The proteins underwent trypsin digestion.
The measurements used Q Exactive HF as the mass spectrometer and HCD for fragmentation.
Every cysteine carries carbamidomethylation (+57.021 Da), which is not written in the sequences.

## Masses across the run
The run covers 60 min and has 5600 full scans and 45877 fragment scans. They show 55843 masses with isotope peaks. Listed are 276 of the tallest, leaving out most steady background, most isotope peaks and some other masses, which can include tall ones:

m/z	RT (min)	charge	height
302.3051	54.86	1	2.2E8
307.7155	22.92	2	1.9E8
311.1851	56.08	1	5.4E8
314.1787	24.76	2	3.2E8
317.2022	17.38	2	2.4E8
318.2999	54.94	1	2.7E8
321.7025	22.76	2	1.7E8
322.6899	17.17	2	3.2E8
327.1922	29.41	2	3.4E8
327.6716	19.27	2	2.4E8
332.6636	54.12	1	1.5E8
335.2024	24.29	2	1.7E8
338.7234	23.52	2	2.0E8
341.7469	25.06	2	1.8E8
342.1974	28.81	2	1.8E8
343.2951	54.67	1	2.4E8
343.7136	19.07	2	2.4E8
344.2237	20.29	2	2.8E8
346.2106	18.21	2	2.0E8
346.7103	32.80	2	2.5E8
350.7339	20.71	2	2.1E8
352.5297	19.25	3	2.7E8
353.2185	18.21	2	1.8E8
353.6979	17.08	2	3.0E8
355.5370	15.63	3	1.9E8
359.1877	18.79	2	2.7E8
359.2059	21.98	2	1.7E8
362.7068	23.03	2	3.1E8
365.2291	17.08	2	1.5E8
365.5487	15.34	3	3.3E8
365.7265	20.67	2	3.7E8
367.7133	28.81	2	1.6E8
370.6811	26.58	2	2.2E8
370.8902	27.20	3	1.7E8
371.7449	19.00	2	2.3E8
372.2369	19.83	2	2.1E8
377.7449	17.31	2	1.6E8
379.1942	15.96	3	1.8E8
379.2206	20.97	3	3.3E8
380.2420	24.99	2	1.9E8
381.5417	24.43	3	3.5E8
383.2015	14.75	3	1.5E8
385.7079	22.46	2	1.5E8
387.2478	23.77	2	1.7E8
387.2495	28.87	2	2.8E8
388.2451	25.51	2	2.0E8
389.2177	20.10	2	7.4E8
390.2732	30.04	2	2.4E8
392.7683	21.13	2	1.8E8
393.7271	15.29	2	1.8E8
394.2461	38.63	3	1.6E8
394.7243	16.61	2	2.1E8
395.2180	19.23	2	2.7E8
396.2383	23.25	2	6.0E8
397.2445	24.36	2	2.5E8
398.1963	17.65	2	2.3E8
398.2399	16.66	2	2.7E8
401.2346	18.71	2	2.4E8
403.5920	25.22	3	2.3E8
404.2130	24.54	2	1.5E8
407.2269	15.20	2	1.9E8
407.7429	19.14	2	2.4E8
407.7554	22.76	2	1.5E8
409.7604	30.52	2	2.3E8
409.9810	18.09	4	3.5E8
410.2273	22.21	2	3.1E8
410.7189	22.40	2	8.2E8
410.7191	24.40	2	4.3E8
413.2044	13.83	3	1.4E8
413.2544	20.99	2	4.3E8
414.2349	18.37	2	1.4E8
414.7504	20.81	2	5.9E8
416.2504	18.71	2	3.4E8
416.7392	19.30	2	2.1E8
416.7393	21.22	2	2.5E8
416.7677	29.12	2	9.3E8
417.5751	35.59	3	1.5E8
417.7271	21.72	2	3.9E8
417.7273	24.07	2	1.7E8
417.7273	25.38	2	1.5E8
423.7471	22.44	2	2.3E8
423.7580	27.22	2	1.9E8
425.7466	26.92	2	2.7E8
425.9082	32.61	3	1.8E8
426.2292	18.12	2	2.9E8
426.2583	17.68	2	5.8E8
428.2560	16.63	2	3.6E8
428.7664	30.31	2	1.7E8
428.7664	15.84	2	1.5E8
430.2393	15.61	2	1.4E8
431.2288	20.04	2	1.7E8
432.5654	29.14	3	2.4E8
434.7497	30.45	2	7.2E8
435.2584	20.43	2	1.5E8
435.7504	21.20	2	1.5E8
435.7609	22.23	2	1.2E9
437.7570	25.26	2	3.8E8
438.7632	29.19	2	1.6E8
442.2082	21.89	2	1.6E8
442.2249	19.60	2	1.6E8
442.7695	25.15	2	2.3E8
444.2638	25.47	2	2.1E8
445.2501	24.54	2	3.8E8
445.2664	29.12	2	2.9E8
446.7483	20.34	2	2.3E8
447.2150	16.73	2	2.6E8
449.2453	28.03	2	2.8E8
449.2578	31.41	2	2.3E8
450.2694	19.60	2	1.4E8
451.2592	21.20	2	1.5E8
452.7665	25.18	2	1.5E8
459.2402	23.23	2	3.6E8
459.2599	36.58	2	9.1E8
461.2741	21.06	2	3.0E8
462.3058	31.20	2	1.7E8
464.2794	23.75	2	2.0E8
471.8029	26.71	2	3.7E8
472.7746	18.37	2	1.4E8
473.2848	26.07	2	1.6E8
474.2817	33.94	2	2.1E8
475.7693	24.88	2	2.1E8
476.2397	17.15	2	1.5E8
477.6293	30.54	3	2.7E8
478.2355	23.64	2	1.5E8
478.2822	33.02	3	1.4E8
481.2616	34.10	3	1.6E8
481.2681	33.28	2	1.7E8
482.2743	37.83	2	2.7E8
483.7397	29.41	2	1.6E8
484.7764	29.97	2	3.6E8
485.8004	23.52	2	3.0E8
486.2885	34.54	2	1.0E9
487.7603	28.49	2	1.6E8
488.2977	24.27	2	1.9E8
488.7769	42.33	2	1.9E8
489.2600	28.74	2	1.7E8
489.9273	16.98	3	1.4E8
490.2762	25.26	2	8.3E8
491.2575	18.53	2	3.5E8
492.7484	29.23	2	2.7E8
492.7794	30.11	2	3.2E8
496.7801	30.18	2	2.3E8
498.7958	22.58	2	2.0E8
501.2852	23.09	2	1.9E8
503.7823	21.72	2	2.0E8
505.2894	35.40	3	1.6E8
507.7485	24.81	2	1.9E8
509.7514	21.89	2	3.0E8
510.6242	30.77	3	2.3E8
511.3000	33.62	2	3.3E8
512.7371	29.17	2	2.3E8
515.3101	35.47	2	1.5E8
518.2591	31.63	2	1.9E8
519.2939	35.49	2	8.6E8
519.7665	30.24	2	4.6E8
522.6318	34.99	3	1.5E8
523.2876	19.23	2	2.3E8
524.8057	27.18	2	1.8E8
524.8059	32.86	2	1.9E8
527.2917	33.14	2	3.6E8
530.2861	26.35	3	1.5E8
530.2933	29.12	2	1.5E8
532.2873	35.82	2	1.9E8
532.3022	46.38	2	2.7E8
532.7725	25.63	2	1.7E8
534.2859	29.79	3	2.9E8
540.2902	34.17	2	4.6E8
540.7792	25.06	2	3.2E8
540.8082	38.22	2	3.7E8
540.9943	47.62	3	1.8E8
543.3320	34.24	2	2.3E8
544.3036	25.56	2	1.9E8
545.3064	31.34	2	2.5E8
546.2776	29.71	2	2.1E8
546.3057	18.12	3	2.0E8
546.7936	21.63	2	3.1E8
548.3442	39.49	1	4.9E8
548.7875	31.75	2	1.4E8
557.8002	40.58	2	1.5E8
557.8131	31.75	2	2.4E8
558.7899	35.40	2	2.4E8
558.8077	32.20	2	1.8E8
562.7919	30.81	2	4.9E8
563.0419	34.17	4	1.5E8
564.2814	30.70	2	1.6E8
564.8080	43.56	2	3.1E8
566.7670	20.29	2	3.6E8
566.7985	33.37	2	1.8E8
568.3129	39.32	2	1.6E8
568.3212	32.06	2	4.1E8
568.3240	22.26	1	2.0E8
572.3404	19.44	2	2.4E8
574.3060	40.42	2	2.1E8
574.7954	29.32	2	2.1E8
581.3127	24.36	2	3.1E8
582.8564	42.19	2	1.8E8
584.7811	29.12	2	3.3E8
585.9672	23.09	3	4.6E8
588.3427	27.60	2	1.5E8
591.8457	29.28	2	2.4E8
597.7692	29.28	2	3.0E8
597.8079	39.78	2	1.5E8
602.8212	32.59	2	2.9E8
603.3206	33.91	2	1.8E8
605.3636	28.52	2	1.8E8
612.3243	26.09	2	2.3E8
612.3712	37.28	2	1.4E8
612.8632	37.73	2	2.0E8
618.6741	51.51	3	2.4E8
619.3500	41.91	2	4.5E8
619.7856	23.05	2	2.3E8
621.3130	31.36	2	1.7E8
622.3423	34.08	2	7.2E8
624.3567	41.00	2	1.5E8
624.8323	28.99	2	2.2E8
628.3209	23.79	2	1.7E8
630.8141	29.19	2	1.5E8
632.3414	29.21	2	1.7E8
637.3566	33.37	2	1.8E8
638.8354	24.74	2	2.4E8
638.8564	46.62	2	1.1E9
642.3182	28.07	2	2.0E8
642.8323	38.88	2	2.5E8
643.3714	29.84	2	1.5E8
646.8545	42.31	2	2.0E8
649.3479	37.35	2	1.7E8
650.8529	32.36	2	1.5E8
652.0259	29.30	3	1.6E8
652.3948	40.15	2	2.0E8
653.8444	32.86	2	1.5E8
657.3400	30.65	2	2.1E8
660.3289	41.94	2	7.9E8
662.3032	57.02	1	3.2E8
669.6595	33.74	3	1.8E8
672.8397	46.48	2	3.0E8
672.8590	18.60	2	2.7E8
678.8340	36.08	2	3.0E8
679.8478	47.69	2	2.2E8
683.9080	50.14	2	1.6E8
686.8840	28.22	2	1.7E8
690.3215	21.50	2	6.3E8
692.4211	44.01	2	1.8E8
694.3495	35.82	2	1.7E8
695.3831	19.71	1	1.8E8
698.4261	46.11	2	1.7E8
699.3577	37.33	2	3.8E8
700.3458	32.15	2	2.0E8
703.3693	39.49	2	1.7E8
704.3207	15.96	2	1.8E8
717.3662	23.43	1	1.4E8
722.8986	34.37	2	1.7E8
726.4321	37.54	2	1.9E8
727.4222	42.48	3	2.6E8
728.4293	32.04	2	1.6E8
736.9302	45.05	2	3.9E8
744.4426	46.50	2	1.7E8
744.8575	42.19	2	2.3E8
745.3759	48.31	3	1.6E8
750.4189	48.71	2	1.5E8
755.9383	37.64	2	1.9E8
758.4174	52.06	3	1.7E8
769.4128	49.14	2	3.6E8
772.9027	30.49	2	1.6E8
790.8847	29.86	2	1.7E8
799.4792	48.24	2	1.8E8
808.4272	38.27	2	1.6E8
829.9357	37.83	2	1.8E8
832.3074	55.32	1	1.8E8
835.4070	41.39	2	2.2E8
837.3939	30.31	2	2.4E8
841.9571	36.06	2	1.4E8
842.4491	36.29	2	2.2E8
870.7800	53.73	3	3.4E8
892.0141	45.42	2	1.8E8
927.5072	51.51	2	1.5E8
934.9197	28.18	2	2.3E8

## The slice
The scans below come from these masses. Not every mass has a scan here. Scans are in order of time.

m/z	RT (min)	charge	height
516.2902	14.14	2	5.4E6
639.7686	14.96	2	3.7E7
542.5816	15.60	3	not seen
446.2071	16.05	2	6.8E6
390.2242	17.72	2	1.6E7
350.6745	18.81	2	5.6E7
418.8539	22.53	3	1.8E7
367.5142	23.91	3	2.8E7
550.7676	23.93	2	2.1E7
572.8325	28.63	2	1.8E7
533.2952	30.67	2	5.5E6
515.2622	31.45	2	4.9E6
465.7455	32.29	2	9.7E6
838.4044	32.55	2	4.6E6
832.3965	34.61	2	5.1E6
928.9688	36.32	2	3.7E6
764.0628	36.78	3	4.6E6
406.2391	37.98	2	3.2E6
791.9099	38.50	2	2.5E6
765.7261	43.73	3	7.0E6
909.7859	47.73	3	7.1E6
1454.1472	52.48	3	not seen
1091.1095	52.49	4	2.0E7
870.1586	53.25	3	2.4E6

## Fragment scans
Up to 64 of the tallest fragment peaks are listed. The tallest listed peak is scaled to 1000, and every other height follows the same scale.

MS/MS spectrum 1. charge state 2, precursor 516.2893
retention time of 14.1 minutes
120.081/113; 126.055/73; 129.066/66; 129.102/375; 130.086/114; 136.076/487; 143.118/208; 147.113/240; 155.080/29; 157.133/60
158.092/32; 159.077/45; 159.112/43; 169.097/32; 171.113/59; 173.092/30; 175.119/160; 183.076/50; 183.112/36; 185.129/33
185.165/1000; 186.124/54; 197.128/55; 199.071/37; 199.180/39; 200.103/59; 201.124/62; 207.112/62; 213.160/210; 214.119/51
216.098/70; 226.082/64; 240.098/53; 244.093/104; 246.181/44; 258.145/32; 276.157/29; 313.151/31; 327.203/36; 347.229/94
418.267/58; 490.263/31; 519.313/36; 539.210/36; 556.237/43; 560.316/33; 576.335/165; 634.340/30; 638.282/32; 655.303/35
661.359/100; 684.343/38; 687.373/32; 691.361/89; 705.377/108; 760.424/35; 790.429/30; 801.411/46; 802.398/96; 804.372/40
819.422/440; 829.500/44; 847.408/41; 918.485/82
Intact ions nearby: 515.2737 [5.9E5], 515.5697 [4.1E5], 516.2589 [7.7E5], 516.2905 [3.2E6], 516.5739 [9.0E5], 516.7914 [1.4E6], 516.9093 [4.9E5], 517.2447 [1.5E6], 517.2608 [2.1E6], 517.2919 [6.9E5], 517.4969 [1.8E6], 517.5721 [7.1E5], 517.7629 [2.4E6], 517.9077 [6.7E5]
Best hit: LVNEGTATVK
Chance of being right: 0.99
Other possibilities: none close
Ions assigned: y1-H2O at 129.102, y1-NH3 at 130.086, y1 at 147.113, int(TA-H2O) at 155.080, int(GT) at 159.077, int(TA) at 173.092, int(TV-H2O) at 183.112, a2 at 185.165, int(VN-CO) at 186.124, int(TV) at 201.124, b2 at 213.160, int(VN) at 214.119, int(NE-CO) at 216.098, int(NE-H2O) at 226.082, int(NE) at 244.093, y2 at 246.181, b3 at 327.203, y3 at 347.229, y4 at 418.267, y5 at 519.313, y6 at 576.335, y7-H2O at 687.373, y7 at 705.377, y8-H2O at 801.411, y8-NH3 at 802.398, y8 at 819.422, y9 at 918.485

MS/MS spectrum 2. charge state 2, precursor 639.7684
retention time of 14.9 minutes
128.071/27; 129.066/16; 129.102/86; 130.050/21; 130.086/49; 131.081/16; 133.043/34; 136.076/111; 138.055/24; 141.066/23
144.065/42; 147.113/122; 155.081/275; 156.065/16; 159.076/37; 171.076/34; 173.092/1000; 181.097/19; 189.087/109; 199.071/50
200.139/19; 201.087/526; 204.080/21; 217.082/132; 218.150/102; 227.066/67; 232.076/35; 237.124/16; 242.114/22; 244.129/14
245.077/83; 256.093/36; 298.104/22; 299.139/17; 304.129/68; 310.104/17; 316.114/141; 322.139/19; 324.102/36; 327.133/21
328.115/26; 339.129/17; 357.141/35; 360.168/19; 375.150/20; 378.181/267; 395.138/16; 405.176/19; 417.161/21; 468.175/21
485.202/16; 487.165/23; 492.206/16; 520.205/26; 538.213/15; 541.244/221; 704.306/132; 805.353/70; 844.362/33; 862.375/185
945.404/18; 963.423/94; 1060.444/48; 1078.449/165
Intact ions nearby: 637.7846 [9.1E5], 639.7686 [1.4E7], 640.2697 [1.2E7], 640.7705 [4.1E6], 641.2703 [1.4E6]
Best hit: AEDTGTYYCAK
Chance of being right: 0.99
Other possibilities: none close
Ions assigned: y1-H2O at 129.102, y1-NH3 at 130.086, int(TG-CO) at 131.081, imm. C(cam) at 133.043, imm. Y at 136.076, int(TG-H2O) at 141.066, y1 at 147.113, int(TG) at 159.076, a2 at 173.092, int(DT-CO) at 189.087, int(DT-H2O) at 199.071, y2-H2O at 200.139, b2 at 201.087, int(CA-CO) at 204.080, int(DT) at 217.082, y2 at 218.150, int(ED-H2O) at 227.066, int(CA) at 232.076, int(ED) at 245.077, b3-H2O at 298.104, int(YY-CO) at 299.139, int(GTY-H2O) at 304.129, b3 at 316.114, int(GTY) at 322.139, int(YC) at 324.102, int(YY) at 327.133, y3-H2O at 360.168, int(DTGT) at 375.150, y3 at 378.181, int(YCA) at 395.138, b4 at 417.161, int(GTYY) at 485.202, int(YYC) at 487.165, y4 at 541.244, y5 at 704.306, y6 at 805.353, y7-H2O at 844.362, y7 at 862.375, y8 at 963.423, y9-H2O at 1060.444, y9 at 1078.449

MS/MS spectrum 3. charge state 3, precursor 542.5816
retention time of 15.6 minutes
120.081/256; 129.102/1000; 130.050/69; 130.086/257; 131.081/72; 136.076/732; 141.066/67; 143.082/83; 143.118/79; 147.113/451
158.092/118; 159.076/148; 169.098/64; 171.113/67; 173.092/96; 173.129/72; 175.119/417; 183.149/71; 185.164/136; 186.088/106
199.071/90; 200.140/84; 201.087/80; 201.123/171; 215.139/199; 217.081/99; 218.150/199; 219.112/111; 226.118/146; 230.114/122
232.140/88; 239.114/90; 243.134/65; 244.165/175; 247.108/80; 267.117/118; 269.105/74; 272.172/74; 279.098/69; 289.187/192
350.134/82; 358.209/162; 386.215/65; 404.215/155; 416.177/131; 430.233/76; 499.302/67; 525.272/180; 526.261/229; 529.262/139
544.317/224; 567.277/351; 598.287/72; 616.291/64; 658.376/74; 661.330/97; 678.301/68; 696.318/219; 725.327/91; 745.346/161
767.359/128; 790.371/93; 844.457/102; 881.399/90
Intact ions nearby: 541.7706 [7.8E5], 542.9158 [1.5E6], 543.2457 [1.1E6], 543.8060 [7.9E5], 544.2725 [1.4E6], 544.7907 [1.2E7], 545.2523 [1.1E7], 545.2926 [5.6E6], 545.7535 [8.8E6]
Best hit: DKGDLSENAEYDAAK
Chance of being right: 0.99
Other possibilities: none close
Ions assigned: y1-H2O at 129.102, y1-NH3 at 130.086, imm. Y at 136.076, y1 at 147.113, y2-H2O at 200.140, y2-NH3 at 201.123, y2 at 218.150, b2-H2O at 226.118, y3 at 289.187, int(YDA) at 350.134, y4 at 404.215, b4 at 416.177, b5 at 529.262, y5 at 567.277, b6-H2O at 598.287, b6 at 616.291, y6 at 696.318, y7 at 767.359, y8 at 881.399

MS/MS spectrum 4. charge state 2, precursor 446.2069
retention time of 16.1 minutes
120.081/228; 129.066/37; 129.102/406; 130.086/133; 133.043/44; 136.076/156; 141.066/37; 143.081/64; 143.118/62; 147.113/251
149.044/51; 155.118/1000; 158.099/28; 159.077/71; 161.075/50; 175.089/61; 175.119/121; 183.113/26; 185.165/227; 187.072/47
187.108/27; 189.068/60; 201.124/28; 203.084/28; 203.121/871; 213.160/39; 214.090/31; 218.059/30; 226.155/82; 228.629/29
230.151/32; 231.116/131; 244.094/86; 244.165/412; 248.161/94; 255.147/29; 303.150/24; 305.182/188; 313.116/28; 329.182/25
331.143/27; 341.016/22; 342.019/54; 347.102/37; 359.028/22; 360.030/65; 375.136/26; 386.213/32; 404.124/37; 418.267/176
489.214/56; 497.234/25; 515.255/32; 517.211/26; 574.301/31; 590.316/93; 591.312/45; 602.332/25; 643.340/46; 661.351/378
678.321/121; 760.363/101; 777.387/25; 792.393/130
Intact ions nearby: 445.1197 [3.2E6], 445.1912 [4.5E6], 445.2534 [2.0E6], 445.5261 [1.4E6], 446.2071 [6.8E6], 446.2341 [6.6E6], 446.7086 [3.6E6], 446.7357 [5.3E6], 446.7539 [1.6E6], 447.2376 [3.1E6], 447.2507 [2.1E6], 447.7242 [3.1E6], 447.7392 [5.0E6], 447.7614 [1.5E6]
Best hit: MGECGIPK
Chance of being right: 0.90
Other possibilities: none close
Ions assigned: y1-H2O at 129.102, y1-NH3 at 130.086, imm. C(cam) at 133.043, y1 at 147.113, a2 at 161.075, b2 at 189.068, y2-H2O at 226.155, y2 at 244.165, y5 at 574.301, y7 at 760.363
Probably mixed in: VMAGDLGTK, 2+, precursor 446.23. Ions: b2 at 231.116, y2 at 248.161, y3 at 305.182, y4 at 418.267, y6 at 590.316, y7 at 661.351, y8 at 792.393

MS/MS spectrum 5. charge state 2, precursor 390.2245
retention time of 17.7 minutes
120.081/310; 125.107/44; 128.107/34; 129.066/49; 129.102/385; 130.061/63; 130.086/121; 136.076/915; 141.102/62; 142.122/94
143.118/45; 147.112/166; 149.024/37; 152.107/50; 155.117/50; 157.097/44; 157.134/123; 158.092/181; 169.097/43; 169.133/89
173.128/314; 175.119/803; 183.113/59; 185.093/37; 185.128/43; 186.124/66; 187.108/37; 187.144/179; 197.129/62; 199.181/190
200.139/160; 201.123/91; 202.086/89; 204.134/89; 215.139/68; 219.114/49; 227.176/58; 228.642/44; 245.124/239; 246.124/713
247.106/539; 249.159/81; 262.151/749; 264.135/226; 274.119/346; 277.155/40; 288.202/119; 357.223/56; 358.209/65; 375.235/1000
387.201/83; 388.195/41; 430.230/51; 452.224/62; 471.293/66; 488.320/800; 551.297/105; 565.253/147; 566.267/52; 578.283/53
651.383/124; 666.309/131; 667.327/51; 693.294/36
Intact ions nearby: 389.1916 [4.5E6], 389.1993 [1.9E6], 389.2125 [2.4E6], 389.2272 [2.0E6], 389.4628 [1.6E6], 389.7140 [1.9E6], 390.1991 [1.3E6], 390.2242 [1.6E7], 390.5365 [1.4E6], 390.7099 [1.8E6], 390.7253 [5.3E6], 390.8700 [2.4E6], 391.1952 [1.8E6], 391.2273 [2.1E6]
Best hit: unidentified

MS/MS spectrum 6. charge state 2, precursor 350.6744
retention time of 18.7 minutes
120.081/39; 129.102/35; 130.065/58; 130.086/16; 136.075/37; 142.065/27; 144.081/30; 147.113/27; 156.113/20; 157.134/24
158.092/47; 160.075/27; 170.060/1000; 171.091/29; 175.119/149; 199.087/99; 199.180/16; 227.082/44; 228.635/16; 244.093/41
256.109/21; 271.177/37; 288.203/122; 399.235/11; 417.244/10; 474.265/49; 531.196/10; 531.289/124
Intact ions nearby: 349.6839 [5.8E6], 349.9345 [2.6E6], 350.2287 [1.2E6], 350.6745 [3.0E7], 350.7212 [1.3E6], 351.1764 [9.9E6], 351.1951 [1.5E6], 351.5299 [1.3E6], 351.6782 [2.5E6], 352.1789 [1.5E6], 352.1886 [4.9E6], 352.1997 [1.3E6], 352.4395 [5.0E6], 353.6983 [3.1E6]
Best hit: none found

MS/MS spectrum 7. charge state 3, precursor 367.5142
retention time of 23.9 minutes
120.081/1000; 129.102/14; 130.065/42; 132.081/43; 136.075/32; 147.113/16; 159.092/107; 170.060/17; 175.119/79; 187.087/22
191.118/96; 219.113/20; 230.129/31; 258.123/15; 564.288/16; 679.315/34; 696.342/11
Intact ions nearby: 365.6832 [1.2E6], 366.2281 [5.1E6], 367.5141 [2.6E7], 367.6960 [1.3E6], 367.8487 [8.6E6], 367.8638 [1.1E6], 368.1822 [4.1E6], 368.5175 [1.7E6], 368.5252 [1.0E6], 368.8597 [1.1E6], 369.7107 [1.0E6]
Best hit: FAWDSYRR
Chance of being right: 0.90
Other possibilities: none close
Ions assigned: imm. F at 120.081, imm. Y at 136.075, imm. W at 159.092, y1 at 175.119, a2 at 191.118, b2 at 219.113, int(AW-CO) at 230.129, int(AW) at 258.123, y4-NH3 at 564.288, y5-NH3 at 679.315, y5 at 696.342

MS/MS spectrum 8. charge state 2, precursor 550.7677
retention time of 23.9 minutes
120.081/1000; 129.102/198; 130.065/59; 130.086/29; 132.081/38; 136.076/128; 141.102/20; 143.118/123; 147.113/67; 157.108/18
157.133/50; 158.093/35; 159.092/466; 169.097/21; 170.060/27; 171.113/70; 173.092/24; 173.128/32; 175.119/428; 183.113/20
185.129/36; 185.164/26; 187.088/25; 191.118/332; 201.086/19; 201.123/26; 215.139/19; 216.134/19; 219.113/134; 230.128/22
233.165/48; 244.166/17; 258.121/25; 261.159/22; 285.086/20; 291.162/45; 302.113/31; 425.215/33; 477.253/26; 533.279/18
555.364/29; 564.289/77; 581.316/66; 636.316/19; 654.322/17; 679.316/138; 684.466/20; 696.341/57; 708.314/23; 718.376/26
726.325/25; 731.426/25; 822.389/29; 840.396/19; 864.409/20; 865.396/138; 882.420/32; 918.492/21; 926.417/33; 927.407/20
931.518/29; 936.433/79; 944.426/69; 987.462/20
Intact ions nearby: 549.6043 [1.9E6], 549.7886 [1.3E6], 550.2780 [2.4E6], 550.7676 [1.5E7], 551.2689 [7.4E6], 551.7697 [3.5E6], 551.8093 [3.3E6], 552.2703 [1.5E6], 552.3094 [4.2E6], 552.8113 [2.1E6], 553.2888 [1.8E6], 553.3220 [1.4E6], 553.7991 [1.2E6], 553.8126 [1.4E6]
Same neutral mass as scan 7, at another charge and at about the same time. The peaks in common include that scan's b2, y1 and y5.
Best hit: FAWDSYRR
Chance of being right: 0.99
Other possibilities: none close
Ions assigned: imm. F at 120.081, imm. Y at 136.076, y1-H2O at 157.108, y1-NH3 at 158.093, imm. W at 159.092, y1 at 175.119, a2 at 191.118, b2 at 219.113, y4^2+ at 291.162, int(WD) at 302.113, y3-NH3 at 477.253, y4-NH3 at 564.289, y4 at 581.316, y5-NH3 at 679.316, y5 at 696.341, y6-H2O at 864.409, y6-NH3 at 865.396, y6 at 882.420, b7 at 926.417, y7-NH3 at 936.433

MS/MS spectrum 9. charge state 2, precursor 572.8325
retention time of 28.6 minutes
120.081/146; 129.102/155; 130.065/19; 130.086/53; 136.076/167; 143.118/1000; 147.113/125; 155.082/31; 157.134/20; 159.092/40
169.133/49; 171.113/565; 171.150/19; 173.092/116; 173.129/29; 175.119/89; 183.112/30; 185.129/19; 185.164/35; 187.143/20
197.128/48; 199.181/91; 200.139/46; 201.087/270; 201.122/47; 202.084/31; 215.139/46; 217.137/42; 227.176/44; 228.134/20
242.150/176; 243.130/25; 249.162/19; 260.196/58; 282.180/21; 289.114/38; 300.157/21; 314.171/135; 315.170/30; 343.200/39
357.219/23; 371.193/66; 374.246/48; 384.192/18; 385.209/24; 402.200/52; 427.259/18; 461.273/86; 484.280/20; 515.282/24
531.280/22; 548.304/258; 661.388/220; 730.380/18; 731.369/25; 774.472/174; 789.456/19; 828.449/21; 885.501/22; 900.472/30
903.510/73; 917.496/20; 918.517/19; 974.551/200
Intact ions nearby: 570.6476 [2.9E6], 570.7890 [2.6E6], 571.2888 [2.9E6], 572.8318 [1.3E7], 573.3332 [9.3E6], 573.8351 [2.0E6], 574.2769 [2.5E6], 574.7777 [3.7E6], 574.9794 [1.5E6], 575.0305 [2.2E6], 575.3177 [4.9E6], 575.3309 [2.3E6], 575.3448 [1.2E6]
Best hit: AVAELISSNLK
Chance of being right: 0.99
Other possibilities: none close
Ions assigned: y1-H2O at 129.102, y1-NH3 at 130.086, a2 at 143.118, y1 at 147.113, b2 at 171.113, int(AE-CO) at 173.092, int(IS-CO) at 173.129, int(IS-H2O) at 183.112, int(LI-CO) at 199.181, int(NL-CO) at 200.139, int(AE) at 201.087, int(IS) at 201.122, int(SN) at 202.084, int(LI) at 227.176, int(NL) at 228.134, b3 at 242.150, y2 at 260.196, int(SSN) at 289.114, int(VAE) at 300.157, int(AEL) at 314.171, a4 at 343.200, b4 at 371.193, int(ISSN) at 402.200, y4 at 461.273, b5 at 484.280, y5-NH3 at 531.280, y5 at 548.304, y6 at 661.388, y7 at 774.472, y8-H2O at 885.501, y8 at 903.510, y9 at 974.551

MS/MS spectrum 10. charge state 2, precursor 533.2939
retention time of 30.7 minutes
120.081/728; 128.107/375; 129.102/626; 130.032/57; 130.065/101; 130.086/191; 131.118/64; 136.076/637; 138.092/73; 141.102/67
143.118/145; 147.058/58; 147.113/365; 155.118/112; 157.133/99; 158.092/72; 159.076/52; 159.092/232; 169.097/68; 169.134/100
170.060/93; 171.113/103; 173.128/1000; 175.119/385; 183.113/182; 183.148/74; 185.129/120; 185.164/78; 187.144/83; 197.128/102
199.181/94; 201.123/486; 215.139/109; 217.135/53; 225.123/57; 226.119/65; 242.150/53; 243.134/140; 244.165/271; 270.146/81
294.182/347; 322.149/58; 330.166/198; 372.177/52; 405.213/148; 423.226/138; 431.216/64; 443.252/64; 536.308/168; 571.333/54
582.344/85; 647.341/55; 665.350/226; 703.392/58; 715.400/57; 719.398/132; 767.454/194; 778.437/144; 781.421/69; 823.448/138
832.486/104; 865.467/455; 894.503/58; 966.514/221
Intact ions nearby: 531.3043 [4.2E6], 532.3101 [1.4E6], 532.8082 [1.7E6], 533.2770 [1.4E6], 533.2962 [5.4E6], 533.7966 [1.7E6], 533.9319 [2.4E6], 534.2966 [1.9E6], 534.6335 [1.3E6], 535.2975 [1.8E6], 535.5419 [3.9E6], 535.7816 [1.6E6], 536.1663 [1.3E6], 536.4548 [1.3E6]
Best hit: VTSLEIEFK
Chance of being right: 0.99
Other possibilities: none close
Ions assigned: imm. F at 120.081, y1-H2O at 129.102, y1-NH3 at 130.086, y1 at 147.113, a2 at 173.128, b2-H2O at 183.113, b2 at 201.123, int(LE-CO) at 215.139, int(LE-H2O) at 225.123, int(LE) at 243.134, b3-H2O at 270.146, y2 at 294.182, int(SLE) at 330.166, int(EIE) at 372.177, y3-H2O at 405.213, y3 at 423.226, int(TSLE) at 431.216, int(SLEI) at 443.252, y4 at 536.308, y5-H2O at 647.341, y5 at 665.350, y6 at 778.437, y7 at 865.467, y8 at 966.514

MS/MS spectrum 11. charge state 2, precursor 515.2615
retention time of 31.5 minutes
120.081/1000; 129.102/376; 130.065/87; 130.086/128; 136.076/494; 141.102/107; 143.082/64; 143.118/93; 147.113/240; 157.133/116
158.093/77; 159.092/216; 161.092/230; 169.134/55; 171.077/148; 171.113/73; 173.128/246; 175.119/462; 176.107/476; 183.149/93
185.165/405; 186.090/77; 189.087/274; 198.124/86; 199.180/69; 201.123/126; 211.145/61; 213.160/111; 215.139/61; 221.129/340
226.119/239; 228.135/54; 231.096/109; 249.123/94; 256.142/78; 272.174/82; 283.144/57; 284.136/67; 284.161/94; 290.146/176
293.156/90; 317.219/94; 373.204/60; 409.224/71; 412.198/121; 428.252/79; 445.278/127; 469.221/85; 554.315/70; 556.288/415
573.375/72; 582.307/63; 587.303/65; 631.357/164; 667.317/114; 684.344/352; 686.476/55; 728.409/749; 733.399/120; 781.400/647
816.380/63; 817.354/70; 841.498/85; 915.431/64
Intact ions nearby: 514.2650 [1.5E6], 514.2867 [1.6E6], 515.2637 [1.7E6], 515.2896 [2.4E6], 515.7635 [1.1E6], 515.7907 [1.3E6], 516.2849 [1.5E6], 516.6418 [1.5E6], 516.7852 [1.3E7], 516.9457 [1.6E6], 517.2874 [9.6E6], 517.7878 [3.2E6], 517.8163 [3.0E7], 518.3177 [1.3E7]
Best hit: FTPQFSFR
Chance of being right: 0.98
Other possibilities: none close
Ions assigned: imm. F at 120.081, y1-NH3 at 158.093, y1 at 175.119, a2 at 221.129, b2 at 249.123, y3 at 409.224, y4 at 556.288, y5-NH3 at 667.317, y5 at 684.344, y6 at 781.400

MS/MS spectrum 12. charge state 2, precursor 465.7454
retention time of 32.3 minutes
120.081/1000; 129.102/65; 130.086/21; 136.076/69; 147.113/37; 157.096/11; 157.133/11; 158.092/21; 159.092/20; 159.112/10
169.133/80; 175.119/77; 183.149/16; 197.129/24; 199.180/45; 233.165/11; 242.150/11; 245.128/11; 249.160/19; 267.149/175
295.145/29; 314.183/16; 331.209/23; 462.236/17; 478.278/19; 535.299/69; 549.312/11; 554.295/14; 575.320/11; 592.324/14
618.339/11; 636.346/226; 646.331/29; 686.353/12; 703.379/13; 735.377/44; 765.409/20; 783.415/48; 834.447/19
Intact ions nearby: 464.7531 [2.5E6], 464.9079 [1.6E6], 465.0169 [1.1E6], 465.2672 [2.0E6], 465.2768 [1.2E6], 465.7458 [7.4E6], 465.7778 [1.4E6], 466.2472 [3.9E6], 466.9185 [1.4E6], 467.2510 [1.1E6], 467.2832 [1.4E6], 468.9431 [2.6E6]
Best hit: FFTGFGVR
Chance of being right: 0.99
Other possibilities: none close
Ions assigned: imm. F at 120.081, int(GV-CO) at 129.102, int(GV) at 157.096, y1-NH3 at 158.092, y1 at 175.119, a2 at 267.149, b2 at 295.145, y3-NH3 at 314.183, y3 at 331.209, y4 at 478.278, y5 at 535.299, y6-H2O at 618.339, y6 at 636.346, y7-H2O at 765.409, y7 at 783.415

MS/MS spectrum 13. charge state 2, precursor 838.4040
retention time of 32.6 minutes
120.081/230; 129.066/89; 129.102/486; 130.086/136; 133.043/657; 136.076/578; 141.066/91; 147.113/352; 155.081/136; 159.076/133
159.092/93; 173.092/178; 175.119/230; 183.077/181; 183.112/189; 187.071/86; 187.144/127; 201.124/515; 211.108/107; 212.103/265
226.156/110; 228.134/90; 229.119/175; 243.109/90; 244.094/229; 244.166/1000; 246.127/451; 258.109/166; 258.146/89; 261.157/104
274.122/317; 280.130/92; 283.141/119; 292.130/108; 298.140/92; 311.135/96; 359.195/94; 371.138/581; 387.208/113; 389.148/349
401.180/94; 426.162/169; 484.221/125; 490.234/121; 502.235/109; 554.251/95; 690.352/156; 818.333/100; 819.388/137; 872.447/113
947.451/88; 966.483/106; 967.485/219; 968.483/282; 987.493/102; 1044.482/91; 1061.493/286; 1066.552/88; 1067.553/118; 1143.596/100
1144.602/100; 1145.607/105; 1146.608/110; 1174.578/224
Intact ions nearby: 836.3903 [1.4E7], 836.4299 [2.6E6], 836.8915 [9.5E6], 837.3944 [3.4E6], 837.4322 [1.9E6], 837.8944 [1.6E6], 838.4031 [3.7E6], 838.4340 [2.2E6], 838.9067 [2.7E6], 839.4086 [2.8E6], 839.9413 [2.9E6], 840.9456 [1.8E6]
Best hit: EVCLLNQESIMDPK
Chance of being right: 0.99
Other possibilities: none close
Ions assigned: y1-H2O at 129.102, y1-NH3 at 130.086, imm. C(cam) at 133.043, y1 at 147.113, a2 at 201.124, b2-H2O at 211.108, y2-H2O at 226.156, b2 at 229.119, y2 at 244.166, y3 at 359.195, b3-H2O at 371.138, int(CLL) at 387.208, b3 at 389.148, b4-H2O at 484.221, y4 at 490.234, b4 at 502.235, y6 at 690.352, y7 at 819.388, y8 at 947.451, y9 at 1061.493, y10 at 1174.578

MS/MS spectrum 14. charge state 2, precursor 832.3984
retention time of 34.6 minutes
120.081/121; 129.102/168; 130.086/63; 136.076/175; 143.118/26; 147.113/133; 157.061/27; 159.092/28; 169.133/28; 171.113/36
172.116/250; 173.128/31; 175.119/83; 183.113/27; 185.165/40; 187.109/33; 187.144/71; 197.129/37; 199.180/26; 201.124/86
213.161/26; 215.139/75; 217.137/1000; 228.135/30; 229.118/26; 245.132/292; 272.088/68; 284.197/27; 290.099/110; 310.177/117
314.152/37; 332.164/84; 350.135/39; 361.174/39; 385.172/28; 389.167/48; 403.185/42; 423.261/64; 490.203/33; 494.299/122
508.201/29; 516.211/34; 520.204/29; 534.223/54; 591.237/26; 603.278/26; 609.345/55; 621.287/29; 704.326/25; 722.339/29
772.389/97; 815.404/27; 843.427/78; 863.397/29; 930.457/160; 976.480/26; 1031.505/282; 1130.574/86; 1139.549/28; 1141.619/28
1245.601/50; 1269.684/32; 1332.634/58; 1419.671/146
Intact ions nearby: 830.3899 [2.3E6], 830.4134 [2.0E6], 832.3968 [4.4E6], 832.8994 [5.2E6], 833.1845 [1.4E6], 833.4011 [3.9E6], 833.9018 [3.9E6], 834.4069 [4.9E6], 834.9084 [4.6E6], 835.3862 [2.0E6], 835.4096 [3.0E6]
Best hit: MLSSDVTSAYDALYK
Chance of being right: 0.99
Other possibilities: none close
Ions assigned: y1-H2O at 129.102, y1-NH3 at 130.086, imm. Y at 136.076, y1 at 147.113, int(LS-CO) at 173.128, int(LS-H2O) at 183.113, int(LS) at 201.124, a2 at 217.137, b2 at 245.132, int(SSD-H2O) at 272.088, int(SSD) at 290.099, y2 at 310.177, b3-H2O at 314.152, b3 at 332.164, int(AYD) at 350.135, int(SSDV) at 389.167, int(LSSD) at 403.185, y3 at 423.261, y4 at 494.299, b5-H2O at 516.211, b5 at 534.223, y6 at 772.389, y7 at 843.427, y8 at 930.457, y9 at 1031.505, y10 at 1130.574, y11 at 1245.601, y12 at 1332.634, y13 at 1419.671

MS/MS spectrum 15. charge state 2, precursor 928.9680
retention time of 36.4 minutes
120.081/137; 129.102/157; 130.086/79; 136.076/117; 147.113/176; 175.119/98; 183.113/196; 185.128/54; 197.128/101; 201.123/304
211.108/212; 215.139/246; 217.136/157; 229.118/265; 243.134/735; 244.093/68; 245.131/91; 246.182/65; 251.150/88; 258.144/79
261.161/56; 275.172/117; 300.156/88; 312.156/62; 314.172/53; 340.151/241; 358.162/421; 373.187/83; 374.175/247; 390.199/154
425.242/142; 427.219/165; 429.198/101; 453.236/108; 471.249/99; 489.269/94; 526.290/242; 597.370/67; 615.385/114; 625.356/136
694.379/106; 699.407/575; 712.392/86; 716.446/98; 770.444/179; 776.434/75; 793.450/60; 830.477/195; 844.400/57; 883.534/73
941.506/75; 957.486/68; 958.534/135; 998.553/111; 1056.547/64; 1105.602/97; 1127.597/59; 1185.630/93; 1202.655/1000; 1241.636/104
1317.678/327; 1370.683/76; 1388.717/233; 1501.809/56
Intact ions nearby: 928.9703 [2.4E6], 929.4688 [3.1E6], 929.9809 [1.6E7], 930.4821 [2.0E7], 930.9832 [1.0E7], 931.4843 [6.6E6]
Best hit: IEMLENEDLAPLVDQK
Chance of being right: 0.99
Other possibilities: none close
Ions assigned: y1-H2O at 129.102, y1-NH3 at 130.086, y1 at 147.113, a2 at 215.139, b2 at 243.134, y2-NH3 at 258.144, y2 at 275.172, int(DLA) at 300.156, int(EDL-H2O) at 340.151, int(EDL) at 358.162, b3 at 374.175, y3 at 390.199, int(PLVD) at 425.242, int(EDLA) at 429.198, y4 at 489.269, y6 at 699.407, y7 at 770.444, y8 at 883.534, y9 at 998.553, y10 at 1127.597, y11 at 1241.636, y12 at 1370.683

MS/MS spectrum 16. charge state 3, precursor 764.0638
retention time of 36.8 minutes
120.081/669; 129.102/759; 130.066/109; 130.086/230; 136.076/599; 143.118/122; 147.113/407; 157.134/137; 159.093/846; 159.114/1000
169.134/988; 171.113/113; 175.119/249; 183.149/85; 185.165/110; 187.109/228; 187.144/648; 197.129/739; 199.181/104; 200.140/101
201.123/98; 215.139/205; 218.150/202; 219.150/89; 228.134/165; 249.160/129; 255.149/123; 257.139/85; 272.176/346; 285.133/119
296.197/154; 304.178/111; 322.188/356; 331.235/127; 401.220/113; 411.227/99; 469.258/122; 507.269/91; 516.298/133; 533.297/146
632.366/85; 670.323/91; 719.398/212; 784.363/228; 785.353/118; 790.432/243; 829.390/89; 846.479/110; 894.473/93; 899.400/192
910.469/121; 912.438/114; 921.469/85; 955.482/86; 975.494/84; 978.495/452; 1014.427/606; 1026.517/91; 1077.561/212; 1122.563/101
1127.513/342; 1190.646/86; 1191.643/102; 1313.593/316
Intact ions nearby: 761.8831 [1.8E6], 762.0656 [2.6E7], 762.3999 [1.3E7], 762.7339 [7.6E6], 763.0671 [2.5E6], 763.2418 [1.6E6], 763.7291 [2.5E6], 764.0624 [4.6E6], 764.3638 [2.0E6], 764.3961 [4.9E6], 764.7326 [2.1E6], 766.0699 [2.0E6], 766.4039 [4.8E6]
Best hit: SVPVVDEEDKLVGMASVSDLAK picked at isotope +2
Chance of being right: 0.99
Other possibilities: none close
Ions assigned: y1-H2O at 129.102, y1-NH3 at 130.086, y1 at 147.113, a2 at 159.114, b2 at 187.109, y2-H2O at 200.140, y2-NH3 at 201.123, y2 at 218.150, int(VPV) at 296.197, y3 at 331.235, int(LVGM) at 401.220, int(PVVD) at 411.227, y5 at 533.297, y6 at 632.366, y7 at 719.398, y8 at 790.432, y9 at 921.469, y10 at 978.495, y11 at 1077.561, y12 at 1190.646, y12 iso1 at 1191.643

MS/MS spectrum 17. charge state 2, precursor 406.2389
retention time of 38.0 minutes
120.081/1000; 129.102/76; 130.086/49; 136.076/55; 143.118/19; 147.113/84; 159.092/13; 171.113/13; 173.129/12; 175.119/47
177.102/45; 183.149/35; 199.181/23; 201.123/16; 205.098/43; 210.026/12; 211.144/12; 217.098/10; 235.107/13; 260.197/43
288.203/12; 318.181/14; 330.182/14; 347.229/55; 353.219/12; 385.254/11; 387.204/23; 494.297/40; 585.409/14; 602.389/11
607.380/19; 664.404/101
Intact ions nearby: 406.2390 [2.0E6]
Best hit: FGLFSLK
Chance of being right: 0.99
Other possibilities: none close
Ions assigned: imm. F at 120.081, y1-H2O at 129.102, y1-NH3 at 130.086, int(GL-CO) at 143.118, y1 at 147.113, int(GL) at 171.113, int(SL-CO) at 173.129, a2 at 177.102, int(SL) at 201.123, b2 at 205.098, int(FS-H2O) at 217.098, int(FS) at 235.107, y2 at 260.197, b3 at 318.181, y3 at 347.229, y4 at 494.297, y5 at 607.380, y6 at 664.404

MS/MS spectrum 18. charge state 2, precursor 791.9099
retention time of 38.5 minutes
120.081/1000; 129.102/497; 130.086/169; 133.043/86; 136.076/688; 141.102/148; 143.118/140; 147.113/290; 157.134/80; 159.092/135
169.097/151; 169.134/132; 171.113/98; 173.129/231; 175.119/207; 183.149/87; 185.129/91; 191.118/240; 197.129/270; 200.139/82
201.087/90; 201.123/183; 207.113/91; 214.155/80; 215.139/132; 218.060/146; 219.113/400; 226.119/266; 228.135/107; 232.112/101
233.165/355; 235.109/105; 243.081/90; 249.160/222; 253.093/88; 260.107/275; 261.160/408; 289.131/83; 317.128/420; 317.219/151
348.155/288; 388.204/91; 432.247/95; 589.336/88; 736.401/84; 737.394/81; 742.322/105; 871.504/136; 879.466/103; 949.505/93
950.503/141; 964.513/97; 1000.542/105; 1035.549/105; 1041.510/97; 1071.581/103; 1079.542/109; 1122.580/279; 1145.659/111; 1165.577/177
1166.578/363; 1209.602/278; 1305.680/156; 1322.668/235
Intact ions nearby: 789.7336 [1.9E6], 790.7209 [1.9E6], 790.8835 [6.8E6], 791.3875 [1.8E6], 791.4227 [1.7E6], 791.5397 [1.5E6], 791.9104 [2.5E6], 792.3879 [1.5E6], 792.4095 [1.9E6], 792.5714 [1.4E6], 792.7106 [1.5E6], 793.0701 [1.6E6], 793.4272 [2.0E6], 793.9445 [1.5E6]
Best hit: FAEISANIFSAN[Deamidated]GIK
Chance of being right: 0.60
Other possibilities: FAEISAN[Deamidated]IFSANGIK 0.35
Localization is not certain.
Ions assigned for the first candidate: imm. F at 120.081, y1-H2O at 129.102, y1-NH3 at 130.086, y1 at 147.113, a2 at 191.118, b2 at 219.113, y3 at 317.219, b3 at 348.155, y4 at 432.247, y9 at 964.513, y10 at 1035.549, y11 at 1122.580

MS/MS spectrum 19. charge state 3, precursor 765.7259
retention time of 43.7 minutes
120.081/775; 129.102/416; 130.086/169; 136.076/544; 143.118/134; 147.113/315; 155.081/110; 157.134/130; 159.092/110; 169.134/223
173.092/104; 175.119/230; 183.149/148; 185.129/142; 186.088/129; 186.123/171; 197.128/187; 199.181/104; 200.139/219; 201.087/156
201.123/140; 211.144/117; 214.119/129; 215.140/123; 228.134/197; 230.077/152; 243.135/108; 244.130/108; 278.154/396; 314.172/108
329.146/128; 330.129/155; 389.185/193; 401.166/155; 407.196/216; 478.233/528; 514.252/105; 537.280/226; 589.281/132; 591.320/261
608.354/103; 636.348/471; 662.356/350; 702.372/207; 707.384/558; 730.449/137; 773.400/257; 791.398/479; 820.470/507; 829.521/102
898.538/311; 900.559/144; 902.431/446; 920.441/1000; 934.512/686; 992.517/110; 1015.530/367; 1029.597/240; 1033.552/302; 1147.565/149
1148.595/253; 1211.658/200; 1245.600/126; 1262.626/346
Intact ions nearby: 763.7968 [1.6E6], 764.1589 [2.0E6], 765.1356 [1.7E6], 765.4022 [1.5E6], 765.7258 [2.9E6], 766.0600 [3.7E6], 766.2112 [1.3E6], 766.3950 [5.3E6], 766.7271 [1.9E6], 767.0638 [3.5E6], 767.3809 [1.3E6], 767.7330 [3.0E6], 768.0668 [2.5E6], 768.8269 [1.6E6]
Best hit: TGIQHVALNVDNIEEAIAEMK
Chance of being right: 0.98
Other possibilities: none close
Ions assigned: y1-H2O at 129.102, y1-NH3 at 130.086, y1 at 147.113, int(AL-CO) at 157.134, int(EA-CO) at 173.092, int(AL) at 185.129, int(NV-CO) at 186.123, int(LN-CO) at 200.139, int(EA) at 201.087, int(NV) at 214.119, int(IE-CO) at 215.140, int(LN) at 228.134, int(DN) at 230.077, int(IE) at 243.135, y2 at 278.154, int(EAI) at 314.172, int(NVD) at 329.146, int(EEA) at 330.129, y3-H2O at 389.185, y3 at 407.196, y4 at 478.233, b5 at 537.280, y5 at 591.320, a6 at 608.354, b6 at 636.348, y6 at 662.356, b7 at 707.384, y7 at 791.398, b8 at 820.470, y8-H2O at 902.431, y8 at 920.441, b9 at 934.512, y10 at 1147.565

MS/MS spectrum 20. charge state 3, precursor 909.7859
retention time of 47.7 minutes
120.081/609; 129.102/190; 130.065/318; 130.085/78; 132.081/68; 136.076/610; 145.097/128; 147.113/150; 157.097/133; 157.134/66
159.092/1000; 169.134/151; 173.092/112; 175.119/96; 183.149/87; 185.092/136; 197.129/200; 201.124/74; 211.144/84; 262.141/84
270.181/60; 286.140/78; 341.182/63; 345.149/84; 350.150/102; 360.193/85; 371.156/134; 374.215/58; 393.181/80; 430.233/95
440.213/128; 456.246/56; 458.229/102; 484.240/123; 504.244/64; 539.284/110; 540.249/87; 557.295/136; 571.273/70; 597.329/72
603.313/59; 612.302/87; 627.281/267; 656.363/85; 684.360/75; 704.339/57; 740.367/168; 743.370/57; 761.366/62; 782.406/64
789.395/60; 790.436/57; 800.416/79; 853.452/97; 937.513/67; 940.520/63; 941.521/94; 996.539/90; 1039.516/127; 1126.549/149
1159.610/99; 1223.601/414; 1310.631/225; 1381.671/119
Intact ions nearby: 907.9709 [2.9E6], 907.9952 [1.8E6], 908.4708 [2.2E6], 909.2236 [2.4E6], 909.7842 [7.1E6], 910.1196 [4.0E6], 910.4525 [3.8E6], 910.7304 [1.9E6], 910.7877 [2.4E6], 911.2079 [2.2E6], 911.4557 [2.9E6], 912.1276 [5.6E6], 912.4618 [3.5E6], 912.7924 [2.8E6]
Best hit: TADGLVVGSPVYWASPSGEIISFMDK picked at isotope +1
Chance of being right: 0.99
Other possibilities: none close
Ions assigned: imm. F at 120.081, y1-H2O at 129.102, y1-NH3 at 130.085, imm. Y at 136.076, a2 at 145.097, y1 at 147.113, int(VG) at 157.097, imm. W at 159.092, int(PV-CO) at 169.134, b2 at 173.092, int(SP) at 185.092, int(PV) at 197.129, int(IS) at 201.124, y2 at 262.141, int(GLV) at 270.181, int(DGL) at 286.140, int(VGSP) at 341.182, int(YW) at 350.150, int(PVY) at 360.193, int(PSGE) at 371.156, y3 at 393.181, a5 at 430.233, b5-H2O at 440.213, b5 at 458.229, int(PSGEI) at 484.240, b6-H2O at 539.284, y4 at 540.249, b6 at 557.295, int(PSGEII) at 597.329, y11^2+ at 612.302, y5 at 627.281, b7 at 656.363, int(PVYWAS) at 704.339, y6 at 740.367, b9-H2O at 782.406, b9 at 800.416, y7 at 853.452, b11 at 996.539, y9 at 1039.516, y10 at 1126.549, b12 at 1159.610, y11 at 1223.601, y12 at 1310.631, y13 at 1381.671

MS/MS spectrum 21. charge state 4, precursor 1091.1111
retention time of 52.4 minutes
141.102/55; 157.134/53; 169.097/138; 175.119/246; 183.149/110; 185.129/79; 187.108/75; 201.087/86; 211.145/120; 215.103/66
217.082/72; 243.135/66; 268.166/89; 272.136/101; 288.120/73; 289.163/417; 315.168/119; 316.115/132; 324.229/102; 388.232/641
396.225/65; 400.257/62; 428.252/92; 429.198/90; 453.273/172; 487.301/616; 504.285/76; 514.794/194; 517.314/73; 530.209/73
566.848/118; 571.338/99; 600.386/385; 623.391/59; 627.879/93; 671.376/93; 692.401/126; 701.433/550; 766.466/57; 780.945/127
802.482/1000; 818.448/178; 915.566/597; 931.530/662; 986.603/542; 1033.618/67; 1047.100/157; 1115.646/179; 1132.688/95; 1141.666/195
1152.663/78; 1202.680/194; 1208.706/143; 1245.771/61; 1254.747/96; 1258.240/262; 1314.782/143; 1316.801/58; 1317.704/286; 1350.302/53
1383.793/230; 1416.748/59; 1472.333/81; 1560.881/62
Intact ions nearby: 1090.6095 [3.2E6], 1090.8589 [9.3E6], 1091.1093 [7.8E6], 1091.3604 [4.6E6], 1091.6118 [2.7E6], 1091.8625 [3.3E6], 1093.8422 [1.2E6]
Best hit: ISNLKDFLPILEPAVQTGRPLLVIAEDVDSEALTTLVVNR picked at isotope +2
Chance of being right: 0.99
Other possibilities: none close
Ions assigned: int(PA-CO) at 141.102, int(IA-CO) at 157.134, int(PA) at 169.097, y1 at 175.119, int(LP-CO) at 183.149, int(IA) at 185.129, int(DV-CO) at 187.108, int(AE) at 201.087, int(LP) at 211.145, int(DV) at 215.103, int(SE) at 217.082, int(LE) at 243.135, int(PAV) at 268.166, y2-NH3 at 272.136, int(SEA) at 288.120, y2 at 289.163, b3 at 315.168, int(AED) at 316.115, int(LPI) at 324.229, y3 at 388.232, int(PAVQ) at 396.225, a4 at 400.257, b4 at 428.252, int(IAED) at 429.198, int(PILE) at 453.273, y4 at 487.301, int(LKDF) at 504.285, b9^2+ at 514.794, b10^2+ at 571.338, y5 at 600.386, b11^2+ at 627.879, b6 at 671.376, b12^2+ at 692.401, y6 at 701.433, y7 at 802.482, b7 at 818.448, y8 at 915.566, b8 at 931.530, y9 at 986.603, b19^2+ at 1047.100, y10 at 1115.646, b10 at 1141.666, y11 at 1202.680, b22^2+ at 1208.706, b11 at 1254.747, b23^2+ at 1258.240, b24^2+ at 1314.782, y12 at 1317.704, b25^2+ at 1350.302, b12 at 1383.793, b27^2+ at 1472.333

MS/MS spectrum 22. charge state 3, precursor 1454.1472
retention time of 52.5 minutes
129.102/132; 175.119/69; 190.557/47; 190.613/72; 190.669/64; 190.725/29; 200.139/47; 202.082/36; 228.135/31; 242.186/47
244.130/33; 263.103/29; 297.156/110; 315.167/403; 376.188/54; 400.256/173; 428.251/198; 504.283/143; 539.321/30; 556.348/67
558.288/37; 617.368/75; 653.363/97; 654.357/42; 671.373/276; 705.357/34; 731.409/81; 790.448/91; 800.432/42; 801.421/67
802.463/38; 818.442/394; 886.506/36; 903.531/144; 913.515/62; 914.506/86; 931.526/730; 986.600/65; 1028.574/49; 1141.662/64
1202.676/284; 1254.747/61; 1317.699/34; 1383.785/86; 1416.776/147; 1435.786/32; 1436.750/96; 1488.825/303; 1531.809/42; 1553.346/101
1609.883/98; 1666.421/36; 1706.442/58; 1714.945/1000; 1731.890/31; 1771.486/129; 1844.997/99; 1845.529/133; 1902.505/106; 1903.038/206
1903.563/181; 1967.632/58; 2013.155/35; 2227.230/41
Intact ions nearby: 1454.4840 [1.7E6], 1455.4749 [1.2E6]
Best hit: ISNLKDFLPILEPAVQTGRPLLVIAEDVDSEALTTLVVNR picked at isotope +1
Chance of being right: 0.90
Other possibilities: none close
Ions assigned: y1 at 175.119, int(NL-CO) at 200.139, int(SN) at 202.082, int(NL) at 228.135, int(LK) at 242.186, int(KD) at 244.130, int(DF) at 263.103, b3-H2O at 297.156, b3 at 315.167, int(DFL) at 376.188, a4 at 400.256, b4 at 428.251, int(LKDF) at 504.283, b5-NH3 at 539.321, b5 at 556.348, b6-H2O at 653.363, b6 at 671.373, a7 at 790.448, b7-H2O at 800.432, b7-NH3 at 801.421, b7 at 818.442, a8 at 903.531, b8-H2O at 913.515, b8-NH3 at 914.506, b8 at 931.526, y9 at 986.600, b9 at 1028.574, b10 at 1141.662, y11 at 1202.676, b11 at 1254.747, y12 at 1317.699, b12 at 1383.785, y13 at 1416.776, y28^2+ at 1488.825, y14 at 1531.809, y29^2+ at 1553.346, y30^2+ at 1609.883, y31^2+ at 1666.421, y32-NH3^2+ at 1706.442, y32^2+ at 1714.945, y16 at 1731.890, y33^2+ at 1771.486

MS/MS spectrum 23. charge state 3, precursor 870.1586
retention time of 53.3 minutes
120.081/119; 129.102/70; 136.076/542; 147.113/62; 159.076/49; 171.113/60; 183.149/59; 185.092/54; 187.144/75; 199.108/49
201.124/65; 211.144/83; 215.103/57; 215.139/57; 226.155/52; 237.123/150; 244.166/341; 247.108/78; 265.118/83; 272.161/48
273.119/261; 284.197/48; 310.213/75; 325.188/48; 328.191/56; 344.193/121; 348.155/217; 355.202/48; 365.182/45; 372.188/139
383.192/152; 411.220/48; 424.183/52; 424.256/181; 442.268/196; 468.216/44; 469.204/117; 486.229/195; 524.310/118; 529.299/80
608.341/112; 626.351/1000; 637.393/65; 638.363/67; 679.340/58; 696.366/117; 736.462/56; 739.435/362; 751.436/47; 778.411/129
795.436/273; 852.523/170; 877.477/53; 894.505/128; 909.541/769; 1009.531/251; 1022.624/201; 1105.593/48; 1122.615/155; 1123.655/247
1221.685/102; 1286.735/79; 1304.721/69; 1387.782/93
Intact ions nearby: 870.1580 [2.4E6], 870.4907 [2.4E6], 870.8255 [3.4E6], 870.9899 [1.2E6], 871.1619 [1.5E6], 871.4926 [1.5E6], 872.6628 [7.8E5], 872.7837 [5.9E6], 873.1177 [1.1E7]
Best hit: TGNVNPLVVDLVTYTLGLLPSPTPK
Chance of being right: 0.99
Other possibilities: none close
Ions assigned: y1-H2O at 129.102, imm. Y at 136.076, y1 at 147.113, b2 at 159.076, int(LG) at 171.113, int(PL-CO) at 183.149, int(PS) at 185.092, int(TL-CO) at 187.144, int(PT) at 199.108, int(VT) at 201.124, int(PL) at 211.144, int(VD) at 215.103, int(TL) at 215.139, y2-H2O at 226.155, int(TY-CO) at 237.123, y2 at 244.166, int(TY-H2O) at 247.108, int(TY) at 265.118, int(TLG) at 272.161, b3 at 273.119, int(LGL) at 284.197, int(PLV) at 310.213, int(NPL) at 325.188, a4 at 344.193, b4 at 372.188, int(PSPT) at 383.192, y4-H2O at 424.256, y4 at 442.268, b5-H2O at 468.216, b5-NH3 at 469.204, b5 at 486.229, int(PLVVD) at 524.310, y5 at 529.299, y6-H2O at 608.341, y6 at 626.351, int(PLVVDL) at 637.393, b7-NH3 at 679.340, b7 at 696.366, y7 at 739.435, b8-NH3 at 778.411, b8 at 795.436, y8 at 852.523, b9-NH3 at 877.477, b9 at 894.505, y9 at 909.541, b10 at 1009.531, y10 at 1022.624, b11-NH3 at 1105.593, b11 at 1122.615, b12 at 1221.685, y12 at 1286.735, b13-H2O at 1304.721, y13 at 1387.782

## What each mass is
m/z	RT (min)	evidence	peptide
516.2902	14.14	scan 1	LVNEGTATVK
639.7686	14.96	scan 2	AEDTGTYYCAK
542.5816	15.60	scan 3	DKGDLSENAEYDAAK
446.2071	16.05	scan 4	MGECGIPK
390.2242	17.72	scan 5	no label
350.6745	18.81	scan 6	no label
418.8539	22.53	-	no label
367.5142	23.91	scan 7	FAWDSYRR
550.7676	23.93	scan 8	FAWDSYRR
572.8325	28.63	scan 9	AVAELISSNLK
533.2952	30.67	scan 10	VTSLEIEFK
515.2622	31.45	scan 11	FTPQFSFR
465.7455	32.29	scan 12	FFTGFGVR
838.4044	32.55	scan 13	EVCLLNQESIMDPK
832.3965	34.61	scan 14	MLSSDVTSAYDALYK
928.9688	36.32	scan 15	IEMLENEDLAPLVDQK
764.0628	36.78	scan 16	SVPVVDEEDKLVGMASVSDLAK picked at isotope +2
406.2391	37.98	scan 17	FGLFSLK
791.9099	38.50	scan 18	FAEISANIFSAN[Deamidated]GIK (site uncertain)
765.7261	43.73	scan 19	TGIQHVALNVDNIEEAIAEMK
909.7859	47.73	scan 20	TADGLVVGSPVYWASPSGEIISFMDK picked at isotope +1
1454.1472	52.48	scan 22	ISNLKDFLPILEPAVQTGRPLLVIAEDVDSEALTTLVVNR picked at isotope +1
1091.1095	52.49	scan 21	ISNLKDFLPILEPAVQTGRPLLVIAEDVDSEALTTLVVNR picked at isotope +2
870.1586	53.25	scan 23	TGNVNPLVVDLVTYTLGLLPSPTPK